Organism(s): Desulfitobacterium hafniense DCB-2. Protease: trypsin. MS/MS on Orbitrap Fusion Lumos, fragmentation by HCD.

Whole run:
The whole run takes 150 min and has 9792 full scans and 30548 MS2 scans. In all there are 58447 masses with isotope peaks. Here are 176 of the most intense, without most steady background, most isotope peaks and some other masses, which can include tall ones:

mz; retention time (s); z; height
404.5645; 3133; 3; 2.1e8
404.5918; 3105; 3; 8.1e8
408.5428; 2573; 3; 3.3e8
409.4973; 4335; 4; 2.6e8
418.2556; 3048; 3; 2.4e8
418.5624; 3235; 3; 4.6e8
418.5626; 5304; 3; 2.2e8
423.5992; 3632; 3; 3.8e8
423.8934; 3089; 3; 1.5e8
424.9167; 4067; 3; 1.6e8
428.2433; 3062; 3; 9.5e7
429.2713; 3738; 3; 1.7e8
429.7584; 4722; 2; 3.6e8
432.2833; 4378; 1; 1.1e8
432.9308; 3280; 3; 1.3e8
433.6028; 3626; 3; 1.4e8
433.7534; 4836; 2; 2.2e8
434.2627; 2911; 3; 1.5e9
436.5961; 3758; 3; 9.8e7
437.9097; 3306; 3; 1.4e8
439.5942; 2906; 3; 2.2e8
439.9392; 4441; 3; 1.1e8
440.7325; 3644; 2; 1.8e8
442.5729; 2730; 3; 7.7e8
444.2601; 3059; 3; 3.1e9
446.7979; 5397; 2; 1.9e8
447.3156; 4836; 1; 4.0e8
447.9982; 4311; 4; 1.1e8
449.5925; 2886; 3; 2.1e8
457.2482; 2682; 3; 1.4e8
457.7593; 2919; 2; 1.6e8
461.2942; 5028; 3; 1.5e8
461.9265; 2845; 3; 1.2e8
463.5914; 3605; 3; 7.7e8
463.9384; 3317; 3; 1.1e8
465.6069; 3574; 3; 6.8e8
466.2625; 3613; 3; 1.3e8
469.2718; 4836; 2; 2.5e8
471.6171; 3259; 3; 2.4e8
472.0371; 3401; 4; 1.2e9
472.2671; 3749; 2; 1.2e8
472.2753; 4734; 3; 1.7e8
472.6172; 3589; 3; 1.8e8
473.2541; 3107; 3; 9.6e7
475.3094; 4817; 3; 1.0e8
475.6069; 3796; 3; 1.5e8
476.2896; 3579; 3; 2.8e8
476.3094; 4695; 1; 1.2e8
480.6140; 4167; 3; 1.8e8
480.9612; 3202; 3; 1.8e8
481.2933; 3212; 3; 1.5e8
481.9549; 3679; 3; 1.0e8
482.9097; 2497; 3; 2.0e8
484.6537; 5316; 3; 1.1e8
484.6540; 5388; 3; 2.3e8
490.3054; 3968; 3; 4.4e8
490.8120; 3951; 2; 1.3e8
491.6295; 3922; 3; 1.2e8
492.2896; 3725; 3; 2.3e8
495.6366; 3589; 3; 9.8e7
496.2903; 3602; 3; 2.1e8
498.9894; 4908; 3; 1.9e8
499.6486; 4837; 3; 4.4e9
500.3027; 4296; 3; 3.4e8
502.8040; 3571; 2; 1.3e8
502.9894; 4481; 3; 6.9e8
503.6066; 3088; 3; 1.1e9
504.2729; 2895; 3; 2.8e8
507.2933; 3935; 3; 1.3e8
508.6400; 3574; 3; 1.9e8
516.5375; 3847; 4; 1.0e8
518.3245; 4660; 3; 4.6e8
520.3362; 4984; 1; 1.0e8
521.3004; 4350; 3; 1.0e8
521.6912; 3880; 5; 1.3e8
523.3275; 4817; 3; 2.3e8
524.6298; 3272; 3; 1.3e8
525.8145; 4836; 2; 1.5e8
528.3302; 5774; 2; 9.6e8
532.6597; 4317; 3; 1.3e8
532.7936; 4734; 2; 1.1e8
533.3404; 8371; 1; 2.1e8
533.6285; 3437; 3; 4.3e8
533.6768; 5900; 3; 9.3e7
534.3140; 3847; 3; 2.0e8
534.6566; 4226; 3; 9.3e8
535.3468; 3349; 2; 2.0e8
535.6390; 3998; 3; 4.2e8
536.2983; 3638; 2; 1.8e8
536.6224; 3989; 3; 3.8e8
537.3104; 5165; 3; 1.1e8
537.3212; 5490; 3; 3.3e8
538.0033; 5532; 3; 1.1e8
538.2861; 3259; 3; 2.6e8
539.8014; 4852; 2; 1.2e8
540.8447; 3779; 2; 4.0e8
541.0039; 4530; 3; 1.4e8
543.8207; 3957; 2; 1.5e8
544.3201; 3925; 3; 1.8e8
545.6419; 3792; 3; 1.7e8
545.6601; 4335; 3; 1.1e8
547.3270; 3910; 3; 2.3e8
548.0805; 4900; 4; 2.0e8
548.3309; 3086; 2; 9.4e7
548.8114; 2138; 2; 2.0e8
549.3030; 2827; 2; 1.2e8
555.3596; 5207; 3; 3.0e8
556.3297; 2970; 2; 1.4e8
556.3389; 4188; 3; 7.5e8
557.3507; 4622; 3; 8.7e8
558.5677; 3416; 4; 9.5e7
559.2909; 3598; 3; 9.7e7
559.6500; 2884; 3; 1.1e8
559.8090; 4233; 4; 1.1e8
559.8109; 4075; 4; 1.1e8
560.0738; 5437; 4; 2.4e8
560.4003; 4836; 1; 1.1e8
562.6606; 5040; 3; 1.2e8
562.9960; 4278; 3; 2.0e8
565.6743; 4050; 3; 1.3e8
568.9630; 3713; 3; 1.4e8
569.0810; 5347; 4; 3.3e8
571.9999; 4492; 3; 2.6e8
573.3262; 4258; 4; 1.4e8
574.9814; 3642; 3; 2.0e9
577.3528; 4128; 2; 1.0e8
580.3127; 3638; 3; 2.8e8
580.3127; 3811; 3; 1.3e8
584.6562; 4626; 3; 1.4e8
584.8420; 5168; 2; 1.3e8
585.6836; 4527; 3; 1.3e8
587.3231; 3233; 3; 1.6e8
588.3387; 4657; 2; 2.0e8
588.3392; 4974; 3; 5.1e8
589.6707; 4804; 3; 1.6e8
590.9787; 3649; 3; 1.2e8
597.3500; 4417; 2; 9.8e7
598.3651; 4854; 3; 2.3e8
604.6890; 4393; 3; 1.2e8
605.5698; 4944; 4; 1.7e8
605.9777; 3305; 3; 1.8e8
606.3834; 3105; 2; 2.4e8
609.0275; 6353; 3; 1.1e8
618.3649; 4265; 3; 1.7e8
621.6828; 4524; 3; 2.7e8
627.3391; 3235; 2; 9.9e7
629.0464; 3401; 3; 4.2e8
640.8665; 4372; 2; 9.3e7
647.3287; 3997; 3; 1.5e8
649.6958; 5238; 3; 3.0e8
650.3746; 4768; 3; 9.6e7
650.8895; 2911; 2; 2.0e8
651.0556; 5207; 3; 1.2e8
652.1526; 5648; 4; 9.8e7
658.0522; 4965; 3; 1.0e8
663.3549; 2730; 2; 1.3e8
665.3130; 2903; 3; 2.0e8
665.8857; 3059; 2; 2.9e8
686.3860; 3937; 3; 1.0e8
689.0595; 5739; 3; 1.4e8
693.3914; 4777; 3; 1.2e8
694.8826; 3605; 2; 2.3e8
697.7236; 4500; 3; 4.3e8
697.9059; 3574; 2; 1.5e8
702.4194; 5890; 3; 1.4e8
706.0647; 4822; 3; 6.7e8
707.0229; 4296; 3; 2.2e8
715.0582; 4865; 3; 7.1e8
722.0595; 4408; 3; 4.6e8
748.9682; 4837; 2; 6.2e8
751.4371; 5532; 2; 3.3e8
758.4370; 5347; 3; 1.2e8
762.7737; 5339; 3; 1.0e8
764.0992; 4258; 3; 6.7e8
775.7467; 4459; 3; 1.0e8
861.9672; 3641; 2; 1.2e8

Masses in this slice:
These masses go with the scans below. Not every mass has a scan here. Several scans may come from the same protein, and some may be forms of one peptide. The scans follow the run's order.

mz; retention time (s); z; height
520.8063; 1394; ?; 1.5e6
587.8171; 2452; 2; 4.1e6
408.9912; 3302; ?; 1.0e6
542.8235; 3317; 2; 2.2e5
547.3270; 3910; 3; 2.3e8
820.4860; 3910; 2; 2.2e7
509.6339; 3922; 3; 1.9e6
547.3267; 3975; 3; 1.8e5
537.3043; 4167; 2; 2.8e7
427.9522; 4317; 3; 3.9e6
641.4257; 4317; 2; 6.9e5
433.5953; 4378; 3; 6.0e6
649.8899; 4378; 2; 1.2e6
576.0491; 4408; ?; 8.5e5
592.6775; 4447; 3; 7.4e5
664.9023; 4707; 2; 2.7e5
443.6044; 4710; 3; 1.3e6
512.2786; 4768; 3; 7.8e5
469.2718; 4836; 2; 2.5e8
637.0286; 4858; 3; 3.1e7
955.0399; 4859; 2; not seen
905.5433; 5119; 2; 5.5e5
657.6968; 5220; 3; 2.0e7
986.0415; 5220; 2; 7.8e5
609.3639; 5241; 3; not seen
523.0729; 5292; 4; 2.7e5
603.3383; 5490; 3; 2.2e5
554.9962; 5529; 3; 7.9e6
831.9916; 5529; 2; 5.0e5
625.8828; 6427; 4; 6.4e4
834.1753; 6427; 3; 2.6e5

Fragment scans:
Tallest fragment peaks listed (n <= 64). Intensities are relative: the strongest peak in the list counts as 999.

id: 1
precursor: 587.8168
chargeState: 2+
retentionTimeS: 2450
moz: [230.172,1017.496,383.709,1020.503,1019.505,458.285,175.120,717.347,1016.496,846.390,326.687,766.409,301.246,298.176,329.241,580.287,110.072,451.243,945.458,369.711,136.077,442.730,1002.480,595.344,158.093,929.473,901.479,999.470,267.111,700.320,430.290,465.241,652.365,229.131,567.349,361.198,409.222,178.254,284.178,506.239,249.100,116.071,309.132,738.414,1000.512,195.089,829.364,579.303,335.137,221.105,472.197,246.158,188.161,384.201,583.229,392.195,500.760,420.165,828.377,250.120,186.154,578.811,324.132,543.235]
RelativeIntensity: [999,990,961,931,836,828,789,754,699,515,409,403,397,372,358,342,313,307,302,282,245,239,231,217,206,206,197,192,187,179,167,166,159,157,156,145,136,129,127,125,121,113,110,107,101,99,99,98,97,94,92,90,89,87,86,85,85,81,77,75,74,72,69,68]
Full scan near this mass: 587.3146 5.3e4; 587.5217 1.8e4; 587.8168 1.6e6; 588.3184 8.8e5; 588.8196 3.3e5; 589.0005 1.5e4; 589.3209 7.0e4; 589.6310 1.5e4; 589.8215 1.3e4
Rank 1: (tmt)-VEHGNYAR (confidence 0.99)
Source protein: Hydantoinase/oxoprolinase (Dhaf_2734, B8FWE8)
Marked peaks:
175.120  y1 +R
246.158  y2 +A
409.222  y3 +Y
580.287  y5 +GN
717.347  y6 +H
846.390  y7 +E
329.241  b1 +(tmt)-V
458.285  b2 +E
595.344  b3 +H
652.365  b4 +G
326.687  b4^2
766.409  b5 +N
383.709  b5^2
929.473  b6 +Y
465.241  b6^2
1000.512  b7 +A
500.760  b7^2
158.093  y1-NH3
229.131  y2-NH3
392.195  y3-NH3
506.239  y4-NH3
700.320  y6-NH3
828.377  y7-H2O
829.364  y7-NH3
301.246  a1
430.290  a2
567.349  a3
738.414  a5
901.479  a6
578.811  p-H2O^2
579.303  p-NH3^2
195.089  internal HG
249.100  internal EH-H2O
267.111  internal EH
309.132  internal HGN
324.132  internal EHG
335.137  internal GNY
472.197  internal HGNY
110.072  Imm-H
136.077  Imm-Y
230.172  cleaved tag

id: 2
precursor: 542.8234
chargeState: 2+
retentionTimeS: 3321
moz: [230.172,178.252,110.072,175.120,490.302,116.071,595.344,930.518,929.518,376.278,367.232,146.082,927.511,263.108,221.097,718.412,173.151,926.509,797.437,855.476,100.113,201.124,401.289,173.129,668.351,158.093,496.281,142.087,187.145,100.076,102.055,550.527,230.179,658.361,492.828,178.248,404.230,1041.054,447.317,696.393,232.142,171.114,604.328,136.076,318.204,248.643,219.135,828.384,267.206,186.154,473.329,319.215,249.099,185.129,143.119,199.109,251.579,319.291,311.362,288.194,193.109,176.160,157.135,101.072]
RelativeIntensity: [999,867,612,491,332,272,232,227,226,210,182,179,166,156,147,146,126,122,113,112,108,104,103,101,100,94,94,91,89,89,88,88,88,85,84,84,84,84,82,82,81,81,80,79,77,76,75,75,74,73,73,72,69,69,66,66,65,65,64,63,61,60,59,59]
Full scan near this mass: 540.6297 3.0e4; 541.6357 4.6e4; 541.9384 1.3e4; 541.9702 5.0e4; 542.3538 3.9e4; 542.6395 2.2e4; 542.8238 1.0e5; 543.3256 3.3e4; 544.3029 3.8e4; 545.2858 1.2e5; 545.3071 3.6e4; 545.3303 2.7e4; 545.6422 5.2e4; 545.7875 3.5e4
Rank 1: (tmt)-HLDTTIR (confidence 0.95)
Source protein: Hydantoinase/oxoprolinase (Dhaf_2734, B8FWE8)
Marked peaks:
175.120  y1 +R
490.302  y4 +TTI
718.412  y6 +LD
367.232  b1 +(tmt)-H
595.344  b3 +LD
696.393  b4 +T
797.437  b5 +T
158.093  y1-NH3
110.072  Imm-H
230.172  cleaved tag

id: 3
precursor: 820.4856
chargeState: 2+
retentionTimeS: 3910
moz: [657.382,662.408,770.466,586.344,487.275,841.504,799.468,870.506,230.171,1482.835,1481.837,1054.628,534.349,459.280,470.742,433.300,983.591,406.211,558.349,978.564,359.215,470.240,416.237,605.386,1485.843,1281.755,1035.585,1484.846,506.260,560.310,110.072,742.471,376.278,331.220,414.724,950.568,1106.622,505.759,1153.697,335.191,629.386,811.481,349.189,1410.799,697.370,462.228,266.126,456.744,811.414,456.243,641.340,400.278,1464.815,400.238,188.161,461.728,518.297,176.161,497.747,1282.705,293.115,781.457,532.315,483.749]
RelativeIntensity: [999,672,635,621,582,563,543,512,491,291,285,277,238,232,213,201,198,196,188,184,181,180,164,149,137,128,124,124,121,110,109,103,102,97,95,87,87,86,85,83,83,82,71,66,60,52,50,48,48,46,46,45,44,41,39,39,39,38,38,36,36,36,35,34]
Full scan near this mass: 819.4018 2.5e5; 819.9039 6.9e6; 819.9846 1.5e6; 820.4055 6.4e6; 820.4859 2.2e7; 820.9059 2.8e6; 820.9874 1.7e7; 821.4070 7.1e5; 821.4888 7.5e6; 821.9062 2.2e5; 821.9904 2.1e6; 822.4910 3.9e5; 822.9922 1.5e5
Rank 1: (tmt)-EGAVAIAHGATGK(tmt) (confidence 0.99)
Source protein: Argininosuccinate synthase (argG, B8FWX2)
Marked peaks:
376.278  y1 +K(tmt)
433.300  y2 +G
534.349  y3 +T
605.386  y4 +A
662.408  y5 +G
799.468  y6 +H
400.238  y6^2
870.506  y7 +A
983.591  y8 +I
1054.628  y9 +A
1153.697  y10 +V
1281.755  y12 +GA
359.215  b1 +(tmt)-E
416.237  b2 +G
487.275  b3 +A
586.344  b4 +V
657.382  b5 +A
770.466  b6 +I
841.504  b7 +A
978.564  b8 +H
1035.585  b9 +G
518.297  b9^2
1106.622  b10 +A
781.457  y6-H2O
331.220  a1
459.280  a3
558.349  a4
629.386  a5
742.471  a6
950.568  a8
811.481  p-H2O^2
266.126  internal AHG
110.072  Imm-H
230.171  cleaved tag

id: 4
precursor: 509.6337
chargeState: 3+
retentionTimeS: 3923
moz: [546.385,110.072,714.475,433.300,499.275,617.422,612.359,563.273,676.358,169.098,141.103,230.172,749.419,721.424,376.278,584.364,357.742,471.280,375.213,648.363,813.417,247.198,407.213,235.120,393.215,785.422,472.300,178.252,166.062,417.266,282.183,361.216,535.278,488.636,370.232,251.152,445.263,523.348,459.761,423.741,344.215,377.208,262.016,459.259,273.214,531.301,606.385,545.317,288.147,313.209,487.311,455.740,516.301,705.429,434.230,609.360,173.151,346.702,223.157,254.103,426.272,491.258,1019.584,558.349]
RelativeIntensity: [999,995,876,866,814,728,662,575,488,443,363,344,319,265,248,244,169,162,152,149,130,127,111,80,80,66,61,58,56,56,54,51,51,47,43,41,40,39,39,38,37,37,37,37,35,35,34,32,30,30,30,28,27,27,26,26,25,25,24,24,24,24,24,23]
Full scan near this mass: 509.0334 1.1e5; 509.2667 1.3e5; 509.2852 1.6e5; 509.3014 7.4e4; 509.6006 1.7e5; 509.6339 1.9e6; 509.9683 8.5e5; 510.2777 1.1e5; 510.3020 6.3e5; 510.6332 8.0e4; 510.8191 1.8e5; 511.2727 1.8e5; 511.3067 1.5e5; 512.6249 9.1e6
Rank 1: (tmt)-M(ox)GEIHPALGK(tmt) (confidence 0.99)
Source protein: Phenylalanine--tRNA ligase beta subunit (pheT, B8G0L9)
Marked peaks:
376.278  y1 +K(tmt)
433.300  y2 +G
546.385  y3 +L
617.422  y4 +A
714.475  y5 +P
357.742  y5^2
426.272  y6^2 +H
377.208  b1 +(tmt)-M(ox)
434.230  b2 +G
563.273  b3 +E
676.358  b4 +I
813.417  b5 +H
407.213  b5^2
455.740  b6^2 +P
491.258  b7^2 +A
370.232  b2-CH4SO
499.275  b3-CH4SO
612.359  b4-CH4SO
749.419  b5-CH4SO
535.278  a3
648.363  a4
785.422  a5
141.103  internal PA-CO
169.098  internal PA
223.157  internal IH-CO
235.120  internal HP
251.152  internal IH
282.183  internal PAL
110.072  Imm-H
230.172  cleaved tag

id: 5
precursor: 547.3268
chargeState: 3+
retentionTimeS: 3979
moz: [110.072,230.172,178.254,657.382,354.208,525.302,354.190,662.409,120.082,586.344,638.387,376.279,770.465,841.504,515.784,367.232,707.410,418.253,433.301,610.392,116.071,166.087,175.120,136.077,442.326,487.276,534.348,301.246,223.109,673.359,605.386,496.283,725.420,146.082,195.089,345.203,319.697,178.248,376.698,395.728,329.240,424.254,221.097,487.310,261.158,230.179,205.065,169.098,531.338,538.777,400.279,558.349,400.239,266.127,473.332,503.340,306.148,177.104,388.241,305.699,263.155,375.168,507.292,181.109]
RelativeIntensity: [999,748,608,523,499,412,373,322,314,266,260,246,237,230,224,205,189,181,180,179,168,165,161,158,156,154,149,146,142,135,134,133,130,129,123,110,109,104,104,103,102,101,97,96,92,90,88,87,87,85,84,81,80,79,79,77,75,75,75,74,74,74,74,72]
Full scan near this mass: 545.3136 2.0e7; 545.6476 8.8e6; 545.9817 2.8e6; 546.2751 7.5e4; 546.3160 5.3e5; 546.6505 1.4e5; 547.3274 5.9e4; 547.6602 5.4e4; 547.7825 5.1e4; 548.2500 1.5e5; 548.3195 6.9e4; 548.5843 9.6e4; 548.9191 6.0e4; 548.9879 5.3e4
Same neutral mass as scan 3, at another charge. Shared peaks include scan 3's b6, b7, y1, y2, y3, y4, y5 and y6^2.
Rank 1: (tmt)-EGAVAIAHGATGK(tmt) (confidence 0.99)
Source protein: Argininosuccinate synthase (argG, B8FWX2)
Marked peaks:
376.279  y1 +K(tmt)
433.301  y2 +G
534.348  y3 +T
605.386  y4 +A
662.409  y5 +G
400.239  y6^2 +H
487.276  b3 +(tmt)-EGA
586.344  b4 +V
657.382  b5 +A
770.465  b6 +I
841.504  b7 +A
388.241  a2
558.349  a4
266.127  internal AHG
110.072  Imm-H
230.172  cleaved tag

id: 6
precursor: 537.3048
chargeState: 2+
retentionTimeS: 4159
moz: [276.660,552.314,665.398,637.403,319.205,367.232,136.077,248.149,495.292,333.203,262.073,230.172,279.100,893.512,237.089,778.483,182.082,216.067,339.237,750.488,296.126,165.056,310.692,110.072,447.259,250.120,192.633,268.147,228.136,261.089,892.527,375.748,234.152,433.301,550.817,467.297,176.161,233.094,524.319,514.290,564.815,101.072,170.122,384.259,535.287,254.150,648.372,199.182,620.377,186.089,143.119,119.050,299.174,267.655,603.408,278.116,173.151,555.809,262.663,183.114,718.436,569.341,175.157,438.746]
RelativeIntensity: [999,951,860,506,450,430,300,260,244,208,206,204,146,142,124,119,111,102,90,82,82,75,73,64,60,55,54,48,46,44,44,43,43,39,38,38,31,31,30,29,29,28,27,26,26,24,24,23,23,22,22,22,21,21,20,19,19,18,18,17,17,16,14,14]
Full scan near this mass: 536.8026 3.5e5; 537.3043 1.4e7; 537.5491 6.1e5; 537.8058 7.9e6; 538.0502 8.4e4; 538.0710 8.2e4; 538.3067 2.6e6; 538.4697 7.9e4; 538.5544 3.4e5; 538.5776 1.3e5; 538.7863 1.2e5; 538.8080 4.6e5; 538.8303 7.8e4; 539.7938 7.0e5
Rank 1: (tmt)-HQGLINY (confidence 0.99)
Source protein: tRNA-specific 2-thiouridylase MnmA (mnmA, Q24US9)
Marked peaks:
182.082  y1 +Y
296.126  y2 +N
367.232  b1 +(tmt)-H
495.292  b2 +Q
552.314  b3 +G
665.398  b4 +L
333.203  b4^2
778.483  b5 +I
892.527  b6 +N
278.116  y2-H2O
279.100  y2-NH3
535.287  b3-NH3
648.372  b4-NH3
339.237  a1
467.297  a2
524.319  a3
637.403  a4
750.488  a5
186.089  internal QG
228.136  internal IN
299.174  internal QGL
101.072  Imm-Q
110.072  Imm-H
136.077  Imm-Y
230.172  cleaved tag

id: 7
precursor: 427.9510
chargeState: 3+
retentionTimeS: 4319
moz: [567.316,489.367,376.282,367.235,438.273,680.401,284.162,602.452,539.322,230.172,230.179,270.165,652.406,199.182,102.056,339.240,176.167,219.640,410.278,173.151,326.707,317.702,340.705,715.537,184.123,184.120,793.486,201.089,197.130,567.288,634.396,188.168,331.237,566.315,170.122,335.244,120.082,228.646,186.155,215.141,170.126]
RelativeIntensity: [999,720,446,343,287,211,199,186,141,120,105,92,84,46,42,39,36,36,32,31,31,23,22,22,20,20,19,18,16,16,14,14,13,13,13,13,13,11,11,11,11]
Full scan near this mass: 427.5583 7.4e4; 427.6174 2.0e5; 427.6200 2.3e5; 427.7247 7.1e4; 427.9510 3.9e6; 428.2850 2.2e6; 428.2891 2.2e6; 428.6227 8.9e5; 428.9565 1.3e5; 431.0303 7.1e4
Rank 1: (tmt)-HAEIILK(tmt) (confidence 0.99)
Source protein: YlqD protein (Dhaf_0715, B8FVZ3)
Marked peaks:
376.282  y1 +K(tmt)
489.367  y2 +L
602.452  y3 +I
715.537  y4 +I
367.235  b1 +(tmt)-H
184.120  b1^2
438.273  b2 +A
219.640  b2^2
567.316  b3 +E
284.162  b3^2
680.401  b4 +I
340.705  b4^2
793.486  b5 +I
339.240  a1
410.278  a2
539.322  a3
652.406  a4
201.089  internal AE
102.056  Imm-E
230.172  cleaved tag

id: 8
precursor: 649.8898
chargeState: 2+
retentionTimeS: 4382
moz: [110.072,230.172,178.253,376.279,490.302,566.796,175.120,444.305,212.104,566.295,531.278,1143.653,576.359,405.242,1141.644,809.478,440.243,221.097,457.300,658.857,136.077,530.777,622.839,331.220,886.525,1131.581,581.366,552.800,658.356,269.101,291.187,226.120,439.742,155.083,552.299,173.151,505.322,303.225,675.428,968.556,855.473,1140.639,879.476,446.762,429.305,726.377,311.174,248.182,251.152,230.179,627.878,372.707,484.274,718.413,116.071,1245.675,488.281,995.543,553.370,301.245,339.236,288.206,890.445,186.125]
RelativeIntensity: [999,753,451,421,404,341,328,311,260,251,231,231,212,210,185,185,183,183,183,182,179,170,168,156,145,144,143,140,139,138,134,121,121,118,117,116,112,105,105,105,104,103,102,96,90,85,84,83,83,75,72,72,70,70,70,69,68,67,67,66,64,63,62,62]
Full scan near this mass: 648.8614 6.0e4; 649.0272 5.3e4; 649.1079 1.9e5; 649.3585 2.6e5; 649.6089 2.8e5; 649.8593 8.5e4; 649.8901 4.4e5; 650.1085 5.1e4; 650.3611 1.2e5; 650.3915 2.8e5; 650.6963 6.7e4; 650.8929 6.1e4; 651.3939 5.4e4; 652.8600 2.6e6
Compared with scan 2, the neutral mass is about 214.13 Da heavier. Recurring here: that scan's y1, y4 and y6. Shifted by that mass: that scan's b1 to 581.366 (b3 here), b3 to 809.478 (b5 here).
Rank 1: (tmt)-TLHLDTTIR (confidence 0.99)
Source protein: Hydantoinase/oxoprolinase (Dhaf_2734, B8FWE8)
Marked peaks:
175.120  y1 +R
288.206  y2 +I
490.302  y4 +TT
718.413  y6 +LD
855.473  y7 +H
968.556  y8 +L
331.220  b1 +(tmt)-T
444.305  b2 +L
581.366  b3 +H
809.478  b5 +LD
405.242  b5^2
446.762  b6-H2O^2
303.225  a1
553.370  a3
110.072  Imm-H
230.172  cleaved tag

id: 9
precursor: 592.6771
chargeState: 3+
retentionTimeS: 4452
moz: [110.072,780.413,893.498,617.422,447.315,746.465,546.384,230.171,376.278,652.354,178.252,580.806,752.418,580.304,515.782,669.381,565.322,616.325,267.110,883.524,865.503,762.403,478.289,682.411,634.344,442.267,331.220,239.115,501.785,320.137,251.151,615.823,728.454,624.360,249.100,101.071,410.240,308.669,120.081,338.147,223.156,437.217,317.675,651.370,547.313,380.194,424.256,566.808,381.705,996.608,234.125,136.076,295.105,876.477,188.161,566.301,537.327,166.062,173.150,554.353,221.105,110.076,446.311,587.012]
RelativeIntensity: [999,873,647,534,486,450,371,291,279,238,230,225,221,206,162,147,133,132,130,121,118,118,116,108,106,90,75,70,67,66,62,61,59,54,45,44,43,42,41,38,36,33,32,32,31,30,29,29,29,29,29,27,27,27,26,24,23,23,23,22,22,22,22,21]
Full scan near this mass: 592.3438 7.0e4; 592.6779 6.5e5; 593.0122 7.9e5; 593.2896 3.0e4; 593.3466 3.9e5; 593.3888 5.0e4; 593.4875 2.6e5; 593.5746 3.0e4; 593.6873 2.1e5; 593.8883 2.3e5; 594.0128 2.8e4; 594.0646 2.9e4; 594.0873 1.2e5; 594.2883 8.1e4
Rank 1: (tmt)-TFSSQLHQ(deam)AVAK(tmt) (confidence 0.99)
Source protein: Hydantoinase/oxoprolinase (Dhaf_2734, B8FWE8)
Marked peaks:
376.278  y1 +K(tmt)
447.315  y2 +A
546.384  y3 +V
617.422  y4 +A
746.465  y5 +Q(deam)
883.524  y6 +H
442.267  y6^2
996.608  y7 +L
331.220  b1 +(tmt)-T
478.289  b2 +F
565.322  b3 +S
652.354  b4 +S
780.413  b5 +Q
893.498  b6 +L
515.782  b7^2 +H
580.304  b8^2 +Q(deam)
615.823  b9^2 +A
547.313  b3-H2O
634.344  b4-H2O
762.403  b5-H2O
876.477  b6-NH3
537.327  a3
624.360  a4
752.418  a5
865.503  a6
223.156  internal LH-CO
239.115  internal HQ(deam)-CO
251.151  internal LH
267.110  internal HQ(deam)
338.147  internal HQ(deam)A
380.194  internal LHQ(deam)
437.217  internal HQ(deam)AV
101.071  Imm-Q
110.072  Imm-H
120.081  Imm-F
230.171  cleaved tag
580.806  b8^2 13C

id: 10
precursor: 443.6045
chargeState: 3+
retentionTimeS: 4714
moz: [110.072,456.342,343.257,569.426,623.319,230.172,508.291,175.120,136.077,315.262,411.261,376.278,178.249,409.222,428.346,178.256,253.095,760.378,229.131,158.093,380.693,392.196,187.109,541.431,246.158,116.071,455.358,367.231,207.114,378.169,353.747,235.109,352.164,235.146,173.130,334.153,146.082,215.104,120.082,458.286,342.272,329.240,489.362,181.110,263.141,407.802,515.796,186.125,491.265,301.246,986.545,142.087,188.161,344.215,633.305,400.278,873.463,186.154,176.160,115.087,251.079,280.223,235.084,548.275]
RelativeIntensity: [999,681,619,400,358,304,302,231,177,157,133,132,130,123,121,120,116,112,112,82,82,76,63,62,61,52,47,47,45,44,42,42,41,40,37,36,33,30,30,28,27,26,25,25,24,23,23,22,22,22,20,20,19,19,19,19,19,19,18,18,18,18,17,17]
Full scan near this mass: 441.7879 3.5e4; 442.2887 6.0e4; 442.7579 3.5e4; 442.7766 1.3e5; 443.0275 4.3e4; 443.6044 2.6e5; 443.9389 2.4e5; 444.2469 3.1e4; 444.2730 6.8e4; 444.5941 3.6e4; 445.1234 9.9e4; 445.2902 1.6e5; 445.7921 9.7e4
Rank 1: (tmt)-LIIHDVYAR (confidence 0.99)
Source protein: Methyltransferase type 11 (Dhaf_3142, B8G0A4)
Marked peaks:
175.120  y1 +R
246.158  y2 +A
409.222  y3 +Y
508.291  y4 +V
623.319  y5 +D
760.378  y6 +H
380.693  y6^2
873.463  y7 +I
986.545  y8 +I
343.257  b1 +(tmt)-L
456.342  b2 +I
569.426  b3 +I
353.747  b4^2 +H
411.261  b5^2 +D
158.093  y1-NH3
229.131  y2-NH3
392.196  y3-NH3
491.265  y4-NH3
315.262  a1
428.346  a2
541.431  a3
187.109  internal DV-CO
207.114  internal YA-CO
215.104  internal DV
235.109  internal YA
235.146  internal VY-CO
253.095  internal HD
263.141  internal VY
352.164  internal HDV
378.169  internal DVY
110.072  Imm-H
136.077  Imm-Y
230.172  cleaved tag

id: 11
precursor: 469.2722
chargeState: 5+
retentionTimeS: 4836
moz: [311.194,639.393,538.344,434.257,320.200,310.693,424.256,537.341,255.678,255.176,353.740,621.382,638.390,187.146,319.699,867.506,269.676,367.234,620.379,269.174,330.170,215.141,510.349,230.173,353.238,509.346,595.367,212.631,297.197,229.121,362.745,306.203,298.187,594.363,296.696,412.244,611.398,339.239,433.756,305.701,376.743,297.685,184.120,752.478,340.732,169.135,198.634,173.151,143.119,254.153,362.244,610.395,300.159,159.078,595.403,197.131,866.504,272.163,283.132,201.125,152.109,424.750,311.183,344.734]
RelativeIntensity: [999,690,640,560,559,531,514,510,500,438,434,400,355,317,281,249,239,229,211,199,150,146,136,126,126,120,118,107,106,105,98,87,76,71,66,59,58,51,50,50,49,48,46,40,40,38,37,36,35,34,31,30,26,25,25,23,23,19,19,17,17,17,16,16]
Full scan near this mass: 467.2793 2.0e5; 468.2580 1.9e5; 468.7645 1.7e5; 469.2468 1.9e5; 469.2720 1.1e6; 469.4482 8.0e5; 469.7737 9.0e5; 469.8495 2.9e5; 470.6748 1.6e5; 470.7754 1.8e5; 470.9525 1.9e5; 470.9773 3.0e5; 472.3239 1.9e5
Rank 1: no reliable match

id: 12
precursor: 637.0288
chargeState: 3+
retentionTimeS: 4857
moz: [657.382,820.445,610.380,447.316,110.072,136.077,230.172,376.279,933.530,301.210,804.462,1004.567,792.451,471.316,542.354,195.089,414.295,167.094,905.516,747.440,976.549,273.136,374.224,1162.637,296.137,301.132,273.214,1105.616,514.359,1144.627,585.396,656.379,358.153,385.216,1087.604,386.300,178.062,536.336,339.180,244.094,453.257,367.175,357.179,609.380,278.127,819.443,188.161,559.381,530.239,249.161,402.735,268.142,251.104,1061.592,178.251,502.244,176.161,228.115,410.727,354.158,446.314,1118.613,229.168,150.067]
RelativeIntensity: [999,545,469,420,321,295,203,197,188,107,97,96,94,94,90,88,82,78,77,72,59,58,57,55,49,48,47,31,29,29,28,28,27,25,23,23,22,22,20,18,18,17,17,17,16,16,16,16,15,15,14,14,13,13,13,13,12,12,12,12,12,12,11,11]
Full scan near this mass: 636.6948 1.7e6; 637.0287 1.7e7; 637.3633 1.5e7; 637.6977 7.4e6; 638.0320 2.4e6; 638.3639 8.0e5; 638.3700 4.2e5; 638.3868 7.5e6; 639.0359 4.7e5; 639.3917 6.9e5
Rank 1: (tmt)-ALGADYLATGHYAK(tmt) (confidence 0.99)
Source protein: tRNA-specific 2-thiouridylase MnmA (mnmA, Q24US9)
Marked peaks:
376.279  y1 +K(tmt)
447.316  y2 +A
610.380  y3 +Y
747.440  y4 +H
374.224  y4^2
804.462  y5 +G
402.735  y5^2
905.516  y6 +T
453.257  y6^2
976.549  y7 +A
301.210  b1 +(tmt)-A
414.295  b2 +L
471.316  b3 +G
542.354  b4 +A
657.382  b5 +D
820.445  b6 +Y
933.530  b7 +L
1004.567  b8 +A
1105.616  b9 +T
1162.637  b10 +G
1087.604  b9-H2O
1144.627  b10-H2O
273.214  a1
386.300  a2
514.359  a4
792.451  a6
167.094  internal GH-CO
195.089  internal GH
244.094  internal GAD
273.136  internal HY-CO
278.127  internal TGH-H2O
296.137  internal TGH
301.132  internal HY
357.179  internal LGAD
358.153  internal GHY
367.175  internal ATGH
110.072  Imm-H
136.077  Imm-Y
230.172  cleaved tag

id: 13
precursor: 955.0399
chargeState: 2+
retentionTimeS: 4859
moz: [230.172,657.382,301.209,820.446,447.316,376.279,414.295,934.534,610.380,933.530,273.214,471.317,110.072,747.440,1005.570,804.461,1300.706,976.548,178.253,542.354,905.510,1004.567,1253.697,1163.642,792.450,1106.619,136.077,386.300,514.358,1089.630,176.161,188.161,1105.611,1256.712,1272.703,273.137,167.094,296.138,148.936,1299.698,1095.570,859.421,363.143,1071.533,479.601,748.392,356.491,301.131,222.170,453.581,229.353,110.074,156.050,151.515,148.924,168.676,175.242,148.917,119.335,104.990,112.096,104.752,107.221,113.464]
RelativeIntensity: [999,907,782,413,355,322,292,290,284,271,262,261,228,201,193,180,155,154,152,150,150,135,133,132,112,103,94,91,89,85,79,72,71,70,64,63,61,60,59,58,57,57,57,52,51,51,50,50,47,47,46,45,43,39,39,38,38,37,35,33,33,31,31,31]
Same neutral mass as scan 12, at another charge and at about the same time. The peaks in common include that scan's b9, y1, y2, y3, y4, y5, y6 and y7.
Rank 1: (tmt)-ALGADYLATGHYAK(tmt) (confidence 0.99)
Source protein: tRNA-specific 2-thiouridylase MnmA (mnmA, Q24US9)
Marked peaks:
376.279  y1 +K(tmt)
447.316  y2 +A
610.380  y3 +Y
747.440  y4 +H
804.461  y5 +G
905.510  y6 +T
976.548  y7 +A
1089.630  y8 +L
748.392  y12^2
301.209  b1 +(tmt)-A
414.295  b2 +L
471.317  b3 +G
542.354  b4 +A
657.382  b5 +D
820.446  b6 +Y
933.530  b7 +L
1004.567  b8 +A
1105.611  b9 +T
1299.698  b11 +GH
273.214  a1
386.300  a2
514.358  a4
792.450  a6
273.137  internal HY-CO
296.138  internal TGH
301.131  internal HY
110.072  Imm-H
136.077  Imm-Y
230.172  cleaved tag
934.534  b7 13C

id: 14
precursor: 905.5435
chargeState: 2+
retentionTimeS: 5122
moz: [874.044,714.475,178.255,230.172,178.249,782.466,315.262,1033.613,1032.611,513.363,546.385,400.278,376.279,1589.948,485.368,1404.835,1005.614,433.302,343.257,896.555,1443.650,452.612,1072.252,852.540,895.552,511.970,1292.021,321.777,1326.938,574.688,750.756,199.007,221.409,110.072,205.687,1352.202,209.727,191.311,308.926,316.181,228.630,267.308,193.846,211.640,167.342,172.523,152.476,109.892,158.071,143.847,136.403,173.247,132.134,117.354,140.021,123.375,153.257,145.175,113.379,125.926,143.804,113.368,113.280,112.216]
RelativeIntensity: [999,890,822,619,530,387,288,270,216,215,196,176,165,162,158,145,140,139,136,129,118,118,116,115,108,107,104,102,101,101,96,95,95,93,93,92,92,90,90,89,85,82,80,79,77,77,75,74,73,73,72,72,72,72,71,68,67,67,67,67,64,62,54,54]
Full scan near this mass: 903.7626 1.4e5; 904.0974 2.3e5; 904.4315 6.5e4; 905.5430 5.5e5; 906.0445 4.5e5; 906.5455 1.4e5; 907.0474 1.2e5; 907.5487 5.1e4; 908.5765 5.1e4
Relative to scan 4, the neutral mass is about 283.19 Da heavier. Shared peaks include scan 4's y1, y2, y3 and y5.
Rank 1: (tmt)-IGLM(ox)GEIHPALGK(tmt) (confidence 0.99)
Source protein: Phenylalanine--tRNA ligase beta subunit (pheT, B8G0L9)
Marked peaks:
376.279  y1 +K(tmt)
433.302  y2 +G
546.385  y3 +L
714.475  y5 +PA
343.257  b1 +(tmt)-I
400.278  b2 +G
513.363  b3 +L
782.466  b6-CH4SO
895.552  b7-CH4SO
1032.611  b8-CH4SO
315.262  a1
485.368  a3
110.072  Imm-H
230.172  cleaved tag
1033.613  b8-CH4SO 13C

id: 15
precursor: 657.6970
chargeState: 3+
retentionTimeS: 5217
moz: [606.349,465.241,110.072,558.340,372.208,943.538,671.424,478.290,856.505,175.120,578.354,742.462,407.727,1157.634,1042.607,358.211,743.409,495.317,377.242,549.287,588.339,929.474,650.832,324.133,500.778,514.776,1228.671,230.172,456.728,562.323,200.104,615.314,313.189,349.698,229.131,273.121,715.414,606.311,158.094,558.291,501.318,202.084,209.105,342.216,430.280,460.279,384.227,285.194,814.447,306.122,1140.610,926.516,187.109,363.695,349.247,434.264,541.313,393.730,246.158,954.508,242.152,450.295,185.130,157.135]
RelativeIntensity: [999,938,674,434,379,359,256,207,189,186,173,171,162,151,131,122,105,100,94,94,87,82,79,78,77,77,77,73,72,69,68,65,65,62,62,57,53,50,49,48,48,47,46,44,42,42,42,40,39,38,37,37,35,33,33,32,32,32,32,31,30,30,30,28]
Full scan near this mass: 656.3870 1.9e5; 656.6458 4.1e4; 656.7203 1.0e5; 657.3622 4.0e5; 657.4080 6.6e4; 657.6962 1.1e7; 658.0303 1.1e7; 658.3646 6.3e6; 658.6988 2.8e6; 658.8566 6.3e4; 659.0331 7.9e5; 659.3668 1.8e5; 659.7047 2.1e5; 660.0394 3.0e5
Rank 1: (tmt)-FTQHADVSNAIGAALAR (confidence 0.99)
Source protein: Hydantoinase/oxoprolinase (Dhaf_2734, B8FWE8)
Marked peaks:
175.120  y1 +R
246.158  y2 +A
430.280  y4 +AL
501.318  y5 +A
558.340  y6 +G
671.424  y7 +I
742.462  y8 +A
856.505  y9 +N
943.538  y10 +S
1042.607  y11 +V
1157.634  y12 +D
1228.671  y13 +A
377.242  b1 +(tmt)-F
478.290  b2 +T
606.349  b3 +Q
743.409  b4 +H
372.208  b4^2
814.447  b5 +A
407.727  b5^2
929.474  b6 +D
465.241  b6^2
514.776  b7^2 +V
558.291  b8^2 +S
615.314  b9^2 +N
650.832  b10^2 +A
158.094  y1-NH3
229.131  y2-NH3
342.216  y3-NH3
541.313  y6-NH3
926.516  y10-NH3
1140.610  y12-NH3
460.279  b2-H2O
588.339  b3-H2O
363.695  b4-NH3^2
456.728  b6-NH3^2
549.287  b8-H2O^2
606.311  b9-H2O^2
349.247  a1
450.295  a2
578.354  a3
715.414  a4
157.135  internal AI-CO
185.130  internal AI
187.109  internal VS
200.104  internal GAA
202.084  internal SN
209.105  internal HA
242.152  internal AIG
273.121  internal SNA
313.189  internal AIGA
324.133  internal HAD
110.072  Imm-H
230.172  cleaved tag

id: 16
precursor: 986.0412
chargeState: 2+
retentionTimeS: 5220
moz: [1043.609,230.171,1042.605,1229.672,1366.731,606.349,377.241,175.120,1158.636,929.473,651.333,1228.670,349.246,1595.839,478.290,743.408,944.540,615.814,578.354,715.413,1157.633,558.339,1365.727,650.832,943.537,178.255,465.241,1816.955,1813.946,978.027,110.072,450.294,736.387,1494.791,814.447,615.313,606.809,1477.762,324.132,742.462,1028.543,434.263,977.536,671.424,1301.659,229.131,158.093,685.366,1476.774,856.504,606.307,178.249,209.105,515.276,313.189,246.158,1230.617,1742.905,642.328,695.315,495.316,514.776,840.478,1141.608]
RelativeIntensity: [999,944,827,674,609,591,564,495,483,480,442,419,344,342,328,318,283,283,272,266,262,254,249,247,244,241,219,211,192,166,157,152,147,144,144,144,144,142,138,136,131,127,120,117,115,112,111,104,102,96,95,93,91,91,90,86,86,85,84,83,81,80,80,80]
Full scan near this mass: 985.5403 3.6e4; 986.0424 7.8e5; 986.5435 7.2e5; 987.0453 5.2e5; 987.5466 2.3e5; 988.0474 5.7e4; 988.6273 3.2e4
The same neutral mass as scan 15, in a different charge state and at about the same time. Recurring here: that scan's y6, y7, y8, y9, y10, y11, y12 and y13.
Rank 1: (tmt)-FTQHADVSNAIGAALAR (confidence 0.99)
Source protein: Hydantoinase/oxoprolinase (Dhaf_2734, B8FWE8)
Marked peaks:
175.120  y1 +R
246.158  y2 +A
558.339  y6
671.424  y7 +I
742.462  y8 +A
856.504  y9 +N
943.537  y10 +S
1042.605  y11 +V
1157.633  y12 +D
1228.670  y13 +A
1365.727  y14 +H
377.241  b1 +(tmt)-F
478.290  b2 +T
606.349  b3 +Q
743.408  b4 +H
814.447  b5 +A
929.473  b6 +D
1028.543  b7 +V
615.313  b9^2 +SN
650.832  b10^2 +A
158.093  y1-NH3
229.131  y2-NH3
1476.774  y15-NH3
606.307  b9-H2O^2
349.246  a1
450.294  a2
578.354  a3
715.413  a4
209.105  internal HA
313.189  internal AIGA
324.132  internal HAD
110.072  Imm-H
230.171  cleaved tag
944.540  y10 13C
1043.609  y11 13C

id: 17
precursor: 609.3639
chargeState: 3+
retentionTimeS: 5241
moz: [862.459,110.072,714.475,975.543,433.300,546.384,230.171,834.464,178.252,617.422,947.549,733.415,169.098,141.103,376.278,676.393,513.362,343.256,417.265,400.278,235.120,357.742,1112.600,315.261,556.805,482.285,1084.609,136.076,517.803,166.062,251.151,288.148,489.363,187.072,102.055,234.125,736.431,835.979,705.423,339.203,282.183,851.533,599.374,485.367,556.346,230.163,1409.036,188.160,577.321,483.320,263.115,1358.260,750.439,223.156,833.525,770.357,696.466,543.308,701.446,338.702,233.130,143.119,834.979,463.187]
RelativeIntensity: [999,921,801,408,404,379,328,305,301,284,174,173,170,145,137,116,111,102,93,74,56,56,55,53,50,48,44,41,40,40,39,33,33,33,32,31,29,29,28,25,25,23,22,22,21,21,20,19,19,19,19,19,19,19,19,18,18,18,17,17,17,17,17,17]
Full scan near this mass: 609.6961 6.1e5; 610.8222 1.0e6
Against scan 14, this peptide measures about 16.00 Da heavier. Shared peaks include scan 14's b1, b2, b3, y1, y2, y3 and y5.
Rank 1: (tmt)-IGLM(diox)GEIHPALGK(tmt) (confidence 0.90)
Source protein: Phenylalanine--tRNA ligase beta subunit (pheT, B8G0L9)
Marked peaks:
376.278  y1 +K(tmt)
433.300  y2 +G
546.384  y3 +L
617.422  y4 +A
714.475  y5 +P
357.742  y5^2
851.533  y6 +H
343.256  b1 +(tmt)-I
400.278  b2 +G
513.362  b3 +L
676.393  b4 +M(diox)
733.415  b5 +G
862.459  b6 +E
975.543  b7 +I
1112.600  b8 +H
556.805  b8^2
315.261  a1
485.367  a3
705.423  a5
834.464  a6
947.549  a7
1084.609  a8
141.103  internal PA-CO
169.098  internal PA
187.072  internal GE
223.156  internal IH-CO
235.120  internal HP
251.151  internal IH
282.183  internal PAL
339.203  internal PALG
463.187  internal LM(diox)GE
102.055  Imm-E
110.072  Imm-H
230.171  cleaved tag

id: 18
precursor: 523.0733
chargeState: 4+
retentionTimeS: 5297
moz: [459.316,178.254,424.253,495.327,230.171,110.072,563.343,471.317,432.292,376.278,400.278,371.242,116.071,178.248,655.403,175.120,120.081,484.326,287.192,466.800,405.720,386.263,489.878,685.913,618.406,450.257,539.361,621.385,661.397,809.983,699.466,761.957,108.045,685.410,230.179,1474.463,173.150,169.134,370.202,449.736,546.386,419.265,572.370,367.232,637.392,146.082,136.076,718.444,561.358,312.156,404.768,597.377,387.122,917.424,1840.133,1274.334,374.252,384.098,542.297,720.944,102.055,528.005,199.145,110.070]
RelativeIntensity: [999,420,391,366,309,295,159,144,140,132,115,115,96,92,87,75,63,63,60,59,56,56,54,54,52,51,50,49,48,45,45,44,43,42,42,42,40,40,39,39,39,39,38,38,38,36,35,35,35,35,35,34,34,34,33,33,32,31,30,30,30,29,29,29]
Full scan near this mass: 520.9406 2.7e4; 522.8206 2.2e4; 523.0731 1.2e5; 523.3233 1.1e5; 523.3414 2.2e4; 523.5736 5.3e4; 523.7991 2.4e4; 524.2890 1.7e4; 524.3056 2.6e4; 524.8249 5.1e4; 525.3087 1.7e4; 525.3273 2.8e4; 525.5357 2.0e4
Rank 1: (tmt)-GIAPSLEDK(tmt)VHLPVR (confidence 0.99)
Source protein: Hydantoinase/oxoprolinase (Dhaf_2734, B8FWE8)
Marked peaks:
175.120  y1 +R
371.242  y3 +PV
484.326  y4 +L
621.385  y5 +H
539.361  y7^2 +K(tmt)V
661.397  y9^2 +ED
809.983  y12^2 +PSL
287.192  b1 +(tmt)-G
400.278  b2 +I
471.317  b3 +A
655.403  b5 +PS
685.410  b9^2
637.392  b5-H2O
102.055  Imm-E
110.072  Imm-H
230.171  cleaved tag
685.913  b9^2 13C

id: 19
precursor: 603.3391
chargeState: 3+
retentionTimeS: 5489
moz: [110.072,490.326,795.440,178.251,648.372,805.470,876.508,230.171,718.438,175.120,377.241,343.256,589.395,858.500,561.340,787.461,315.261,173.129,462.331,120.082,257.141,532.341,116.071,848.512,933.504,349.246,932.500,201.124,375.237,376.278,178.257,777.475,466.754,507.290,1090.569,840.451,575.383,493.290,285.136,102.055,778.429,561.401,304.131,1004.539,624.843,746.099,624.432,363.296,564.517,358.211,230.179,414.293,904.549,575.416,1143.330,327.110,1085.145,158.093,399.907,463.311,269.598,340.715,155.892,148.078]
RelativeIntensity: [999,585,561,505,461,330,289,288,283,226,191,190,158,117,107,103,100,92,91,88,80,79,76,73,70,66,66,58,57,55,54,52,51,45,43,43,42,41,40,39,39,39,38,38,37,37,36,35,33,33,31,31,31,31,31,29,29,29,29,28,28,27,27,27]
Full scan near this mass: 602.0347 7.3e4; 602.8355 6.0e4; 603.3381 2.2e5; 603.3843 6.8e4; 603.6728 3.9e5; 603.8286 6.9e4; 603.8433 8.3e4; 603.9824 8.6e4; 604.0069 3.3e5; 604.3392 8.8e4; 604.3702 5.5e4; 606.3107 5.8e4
Rank 1: (tmt)-IFVESAHFSSVSIR (confidence 0.99)
Source protein: Phenylalanine--tRNA ligase beta subunit (pheT, B8G0L9)
Marked peaks:
175.120  y1 +R
375.237  y3 +SI
561.340  y5 +SV
648.372  y6 +S
795.440  y7 +F
932.500  y8 +H
466.754  y8^2
1090.569  y10 +SA
343.256  b1 +(tmt)-I
490.326  b2 +F
589.395  b3 +V
718.438  b4 +E
805.470  b5 +S
876.508  b6 +A
507.290  b7^2 +H
158.093  y1-NH3
358.211  y3-NH3
787.461  b5-H2O
858.500  b6-H2O
315.261  a1
462.331  a2
561.401  a3
777.475  a5
848.512  a6
173.129  internal SI-CO
201.124  internal SI
257.141  internal HF-CO
285.136  internal HF
102.055  Imm-E
110.072  Imm-H
120.082  Imm-F
230.171  cleaved tag
933.504  y8 13C

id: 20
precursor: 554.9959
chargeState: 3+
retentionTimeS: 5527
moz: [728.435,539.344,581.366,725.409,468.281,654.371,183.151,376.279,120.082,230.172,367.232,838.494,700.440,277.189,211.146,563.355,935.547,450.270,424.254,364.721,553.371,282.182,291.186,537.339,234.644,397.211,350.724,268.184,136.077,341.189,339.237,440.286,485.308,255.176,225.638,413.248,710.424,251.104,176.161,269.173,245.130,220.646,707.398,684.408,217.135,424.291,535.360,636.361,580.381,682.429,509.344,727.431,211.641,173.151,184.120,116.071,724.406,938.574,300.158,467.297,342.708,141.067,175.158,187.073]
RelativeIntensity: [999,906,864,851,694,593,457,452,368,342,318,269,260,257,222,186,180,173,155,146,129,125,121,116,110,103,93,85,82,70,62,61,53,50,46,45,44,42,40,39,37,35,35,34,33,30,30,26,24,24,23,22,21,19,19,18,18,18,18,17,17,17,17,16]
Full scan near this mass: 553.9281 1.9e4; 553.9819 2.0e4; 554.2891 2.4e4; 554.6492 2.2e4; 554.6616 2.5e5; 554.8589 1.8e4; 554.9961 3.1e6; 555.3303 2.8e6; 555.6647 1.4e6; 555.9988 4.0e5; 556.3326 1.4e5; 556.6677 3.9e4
Rank 1: (tmt)-HTLFPLADYK(tmt) (confidence 0.99)
Source protein: tRNA-specific 2-thiouridylase MnmA (mnmA, Q24US9)
Marked peaks:
376.279  y1 +K(tmt)
539.344  y2 +Y
654.371  y3 +D
725.409  y4 +A
838.494  y5 +L
935.547  y6 +P
367.232  b1 +(tmt)-H
184.120  b1^2
468.281  b2 +T
234.644  b2^2
581.366  b3 +L
291.186  b3^2
728.435  b4 +F
364.721  b4^2
413.248  b5^2 +P
938.574  b6 +L
636.361  y3-H2O
707.398  y4-H2O
450.270  b2-H2O
225.638  b2-H2O^2
563.355  b3-H2O
282.182  b3-H2O^2
710.424  b4-H2O
339.237  a1
440.286  a2
553.371  a3
700.440  a4
183.151  internal PL-CO
187.073  internal AD
211.146  internal PL
217.135  internal FP-CO
245.130  internal FP
300.158  internal LAD
397.211  internal PLAD
120.082  Imm-F
136.077  Imm-Y
230.172  cleaved tag

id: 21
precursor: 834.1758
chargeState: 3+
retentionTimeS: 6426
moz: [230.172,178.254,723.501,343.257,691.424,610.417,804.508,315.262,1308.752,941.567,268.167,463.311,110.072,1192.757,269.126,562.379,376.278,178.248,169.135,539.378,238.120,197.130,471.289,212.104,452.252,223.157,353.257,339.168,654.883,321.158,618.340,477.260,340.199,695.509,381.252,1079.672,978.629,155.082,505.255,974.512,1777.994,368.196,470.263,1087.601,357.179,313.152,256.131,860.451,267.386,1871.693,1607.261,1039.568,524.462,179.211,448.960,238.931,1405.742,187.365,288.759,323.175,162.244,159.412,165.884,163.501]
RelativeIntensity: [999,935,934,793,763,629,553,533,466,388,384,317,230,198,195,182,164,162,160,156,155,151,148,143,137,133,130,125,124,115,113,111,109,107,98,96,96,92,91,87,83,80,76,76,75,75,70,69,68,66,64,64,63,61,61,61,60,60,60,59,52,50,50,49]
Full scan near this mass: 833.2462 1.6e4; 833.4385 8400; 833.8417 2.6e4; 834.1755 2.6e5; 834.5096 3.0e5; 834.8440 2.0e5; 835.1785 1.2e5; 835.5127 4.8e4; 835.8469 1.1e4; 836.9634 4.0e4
Rank 1: (tmt)-IPVALPGTTLPNGVHIEVSK(tmt) (confidence 0.99)
Source protein: Phenylalanine--tRNA ligase beta subunit (pheT, B8G0L9)
Marked peaks:
376.278  y1 +K(tmt)
463.311  y2 +S
562.379  y3 +V
691.424  y4 +E
804.508  y5 +I
941.567  y6 +H
471.289  y6^2
1308.752  y10
654.883  y10^2
343.257  b1 +(tmt)-I
539.378  b3 +PV
610.417  b4 +A
723.501  b5 +L
978.629  b8 +PGT
1079.672  b9 +T
1192.757  b10 +L
223.157  y2-H2O^2
315.262  a1
695.509  a5
155.082  internal PG
169.135  internal PV-CO
197.130  internal PV
212.104  internal PN
238.120  internal PGT-H2O
256.131  internal PGT
268.167  internal PVA
269.126  internal PNG
357.179  internal PGTT
368.196  internal PNGV
381.252  internal PVAL
470.263  internal PGTTL
505.255  internal PNGVH
618.340  internal PNGVHI
110.072  Imm-H
230.172  cleaved tag

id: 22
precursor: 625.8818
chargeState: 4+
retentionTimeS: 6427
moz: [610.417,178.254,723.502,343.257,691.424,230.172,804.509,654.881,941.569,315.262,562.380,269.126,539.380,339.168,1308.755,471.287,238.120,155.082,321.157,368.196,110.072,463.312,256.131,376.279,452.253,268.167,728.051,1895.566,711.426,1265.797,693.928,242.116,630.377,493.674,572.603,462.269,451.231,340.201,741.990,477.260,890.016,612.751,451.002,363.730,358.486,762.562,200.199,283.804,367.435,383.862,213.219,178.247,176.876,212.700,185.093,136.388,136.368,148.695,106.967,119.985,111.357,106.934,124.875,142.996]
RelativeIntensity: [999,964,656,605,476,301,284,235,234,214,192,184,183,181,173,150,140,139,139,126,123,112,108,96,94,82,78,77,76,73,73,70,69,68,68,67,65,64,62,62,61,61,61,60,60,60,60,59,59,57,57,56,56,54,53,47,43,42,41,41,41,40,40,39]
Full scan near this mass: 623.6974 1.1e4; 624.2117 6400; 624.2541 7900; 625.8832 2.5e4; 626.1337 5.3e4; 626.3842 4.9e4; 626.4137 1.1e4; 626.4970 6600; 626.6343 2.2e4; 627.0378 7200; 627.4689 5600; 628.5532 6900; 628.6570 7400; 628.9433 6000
Same neutral mass as scan 21, in a different charge state and at about the same time. Recurring here: scan 21's y2, y3, y4, y5, y6, y6^2, y10 and y10^2.
Rank 1: (tmt)-IPVALPGTTLPNGVHIEVSK(tmt) (confidence 0.99)
Source protein: Phenylalanine--tRNA ligase beta subunit (pheT, B8G0L9)
Marked peaks:
376.279  y1 +K(tmt)
463.312  y2 +S
562.380  y3 +V
691.424  y4 +E
804.509  y5 +I
941.569  y6 +H
471.287  y6^2
1308.755  y10
654.881  y10^2
711.426  y11^2 +L
343.257  b1 +(tmt)-I
539.380  b3 +PV
610.417  b4 +A
723.502  b5 +L
315.262  a1
155.082  internal PG
238.120  internal PGT-H2O
256.131  internal PGT
268.167  internal PVA
269.126  internal PNG
368.196  internal PNGV
110.072  Imm-H
230.172  cleaved tag

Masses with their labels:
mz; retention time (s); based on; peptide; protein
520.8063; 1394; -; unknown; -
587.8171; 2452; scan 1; (tmt)-VEHGNYAR; Hydantoinase/oxoprolinase (B8FWE8)
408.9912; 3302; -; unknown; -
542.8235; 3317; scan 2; (tmt)-HLDTTIR; Hydantoinase/oxoprolinase (B8FWE8)
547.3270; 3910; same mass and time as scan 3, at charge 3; (tmt)-EGAVAIAHGATGK(tmt); argG
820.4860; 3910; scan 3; (tmt)-EGAVAIAHGATGK(tmt); argG
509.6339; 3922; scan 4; (tmt)-M(ox)GEIHPALGK(tmt); pheT
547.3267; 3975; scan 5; (tmt)-EGAVAIAHGATGK(tmt); argG
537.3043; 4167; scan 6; (tmt)-HQGLINY; mnmA
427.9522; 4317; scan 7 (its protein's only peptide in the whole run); (tmt)-HAEIILK(tmt); YlqD protein (B8FVZ3) (rests on one peptide)
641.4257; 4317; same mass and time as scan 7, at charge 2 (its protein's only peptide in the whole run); (tmt)-HAEIILK(tmt); YlqD protein (B8FVZ3) (rests on one peptide)
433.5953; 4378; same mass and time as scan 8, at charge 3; (tmt)-TLHLDTTIR; Hydantoinase/oxoprolinase (B8FWE8)
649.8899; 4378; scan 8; (tmt)-TLHLDTTIR; Hydantoinase/oxoprolinase (B8FWE8)
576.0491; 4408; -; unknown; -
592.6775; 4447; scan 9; (tmt)-TFSSQLHQ(deam)AVAK(tmt); Hydantoinase/oxoprolinase (B8FWE8)
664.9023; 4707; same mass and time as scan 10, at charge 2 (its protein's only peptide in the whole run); (tmt)-LIIHDVYAR; Methyltransferase type 11 (B8G0A4) (rests on one peptide)
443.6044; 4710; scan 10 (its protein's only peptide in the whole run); (tmt)-LIIHDVYAR; Methyltransferase type 11 (B8G0A4) (rests on one peptide)
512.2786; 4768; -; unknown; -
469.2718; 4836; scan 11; unknown; -
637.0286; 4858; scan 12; (tmt)-ALGADYLATGHYAK(tmt); mnmA
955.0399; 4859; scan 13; (tmt)-ALGADYLATGHYAK(tmt); mnmA
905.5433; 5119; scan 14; (tmt)-IGLM(ox)GEIHPALGK(tmt); pheT
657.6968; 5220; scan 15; (tmt)-FTQHADVSNAIGAALAR; Hydantoinase/oxoprolinase (B8FWE8)
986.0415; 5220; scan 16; (tmt)-FTQHADVSNAIGAALAR; Hydantoinase/oxoprolinase (B8FWE8)
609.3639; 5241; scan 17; (tmt)-IGLM(diox)GEIHPALGK(tmt); pheT
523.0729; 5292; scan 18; (tmt)-GIAPSLEDK(tmt)VHLPVR; Hydantoinase/oxoprolinase (B8FWE8)
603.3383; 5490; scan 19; (tmt)-IFVESAHFSSVSIR; pheT
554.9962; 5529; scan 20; (tmt)-HTLFPLADYK(tmt); mnmA
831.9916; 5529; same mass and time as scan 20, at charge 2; (tmt)-HTLFPLADYK(tmt); mnmA
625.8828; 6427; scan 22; (tmt)-IPVALPGTTLPNGVHIEVSK(tmt); pheT
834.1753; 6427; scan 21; (tmt)-IPVALPGTTLPNGVHIEVSK(tmt); pheT

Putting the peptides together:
- Scans 1, 2, 8, 9, 15, 16 and 18: 6 peptides of Hydantoinase/oxoprolinase (Dhaf_2734, B8FWE8). These scans cover residues 195-206, 347-354, 430-461 and 467-475 of its 559 residues.
- Scans 4, 14, 17, 19, 21 and 22: 4 peptides of Phenylalanine--tRNA ligase beta subunit (pheT, B8G0L9). These scans cover residues 89-108, 339-352 and 664-676 of its 801 residues.
- Scans 6, 12, 13 and 20: 3 peptides of tRNA-specific 2-thiouridylase MnmA (mnmA, Q24US9). These scans cover residues 120-133, 169-178 and 239-245 of its 370 residues.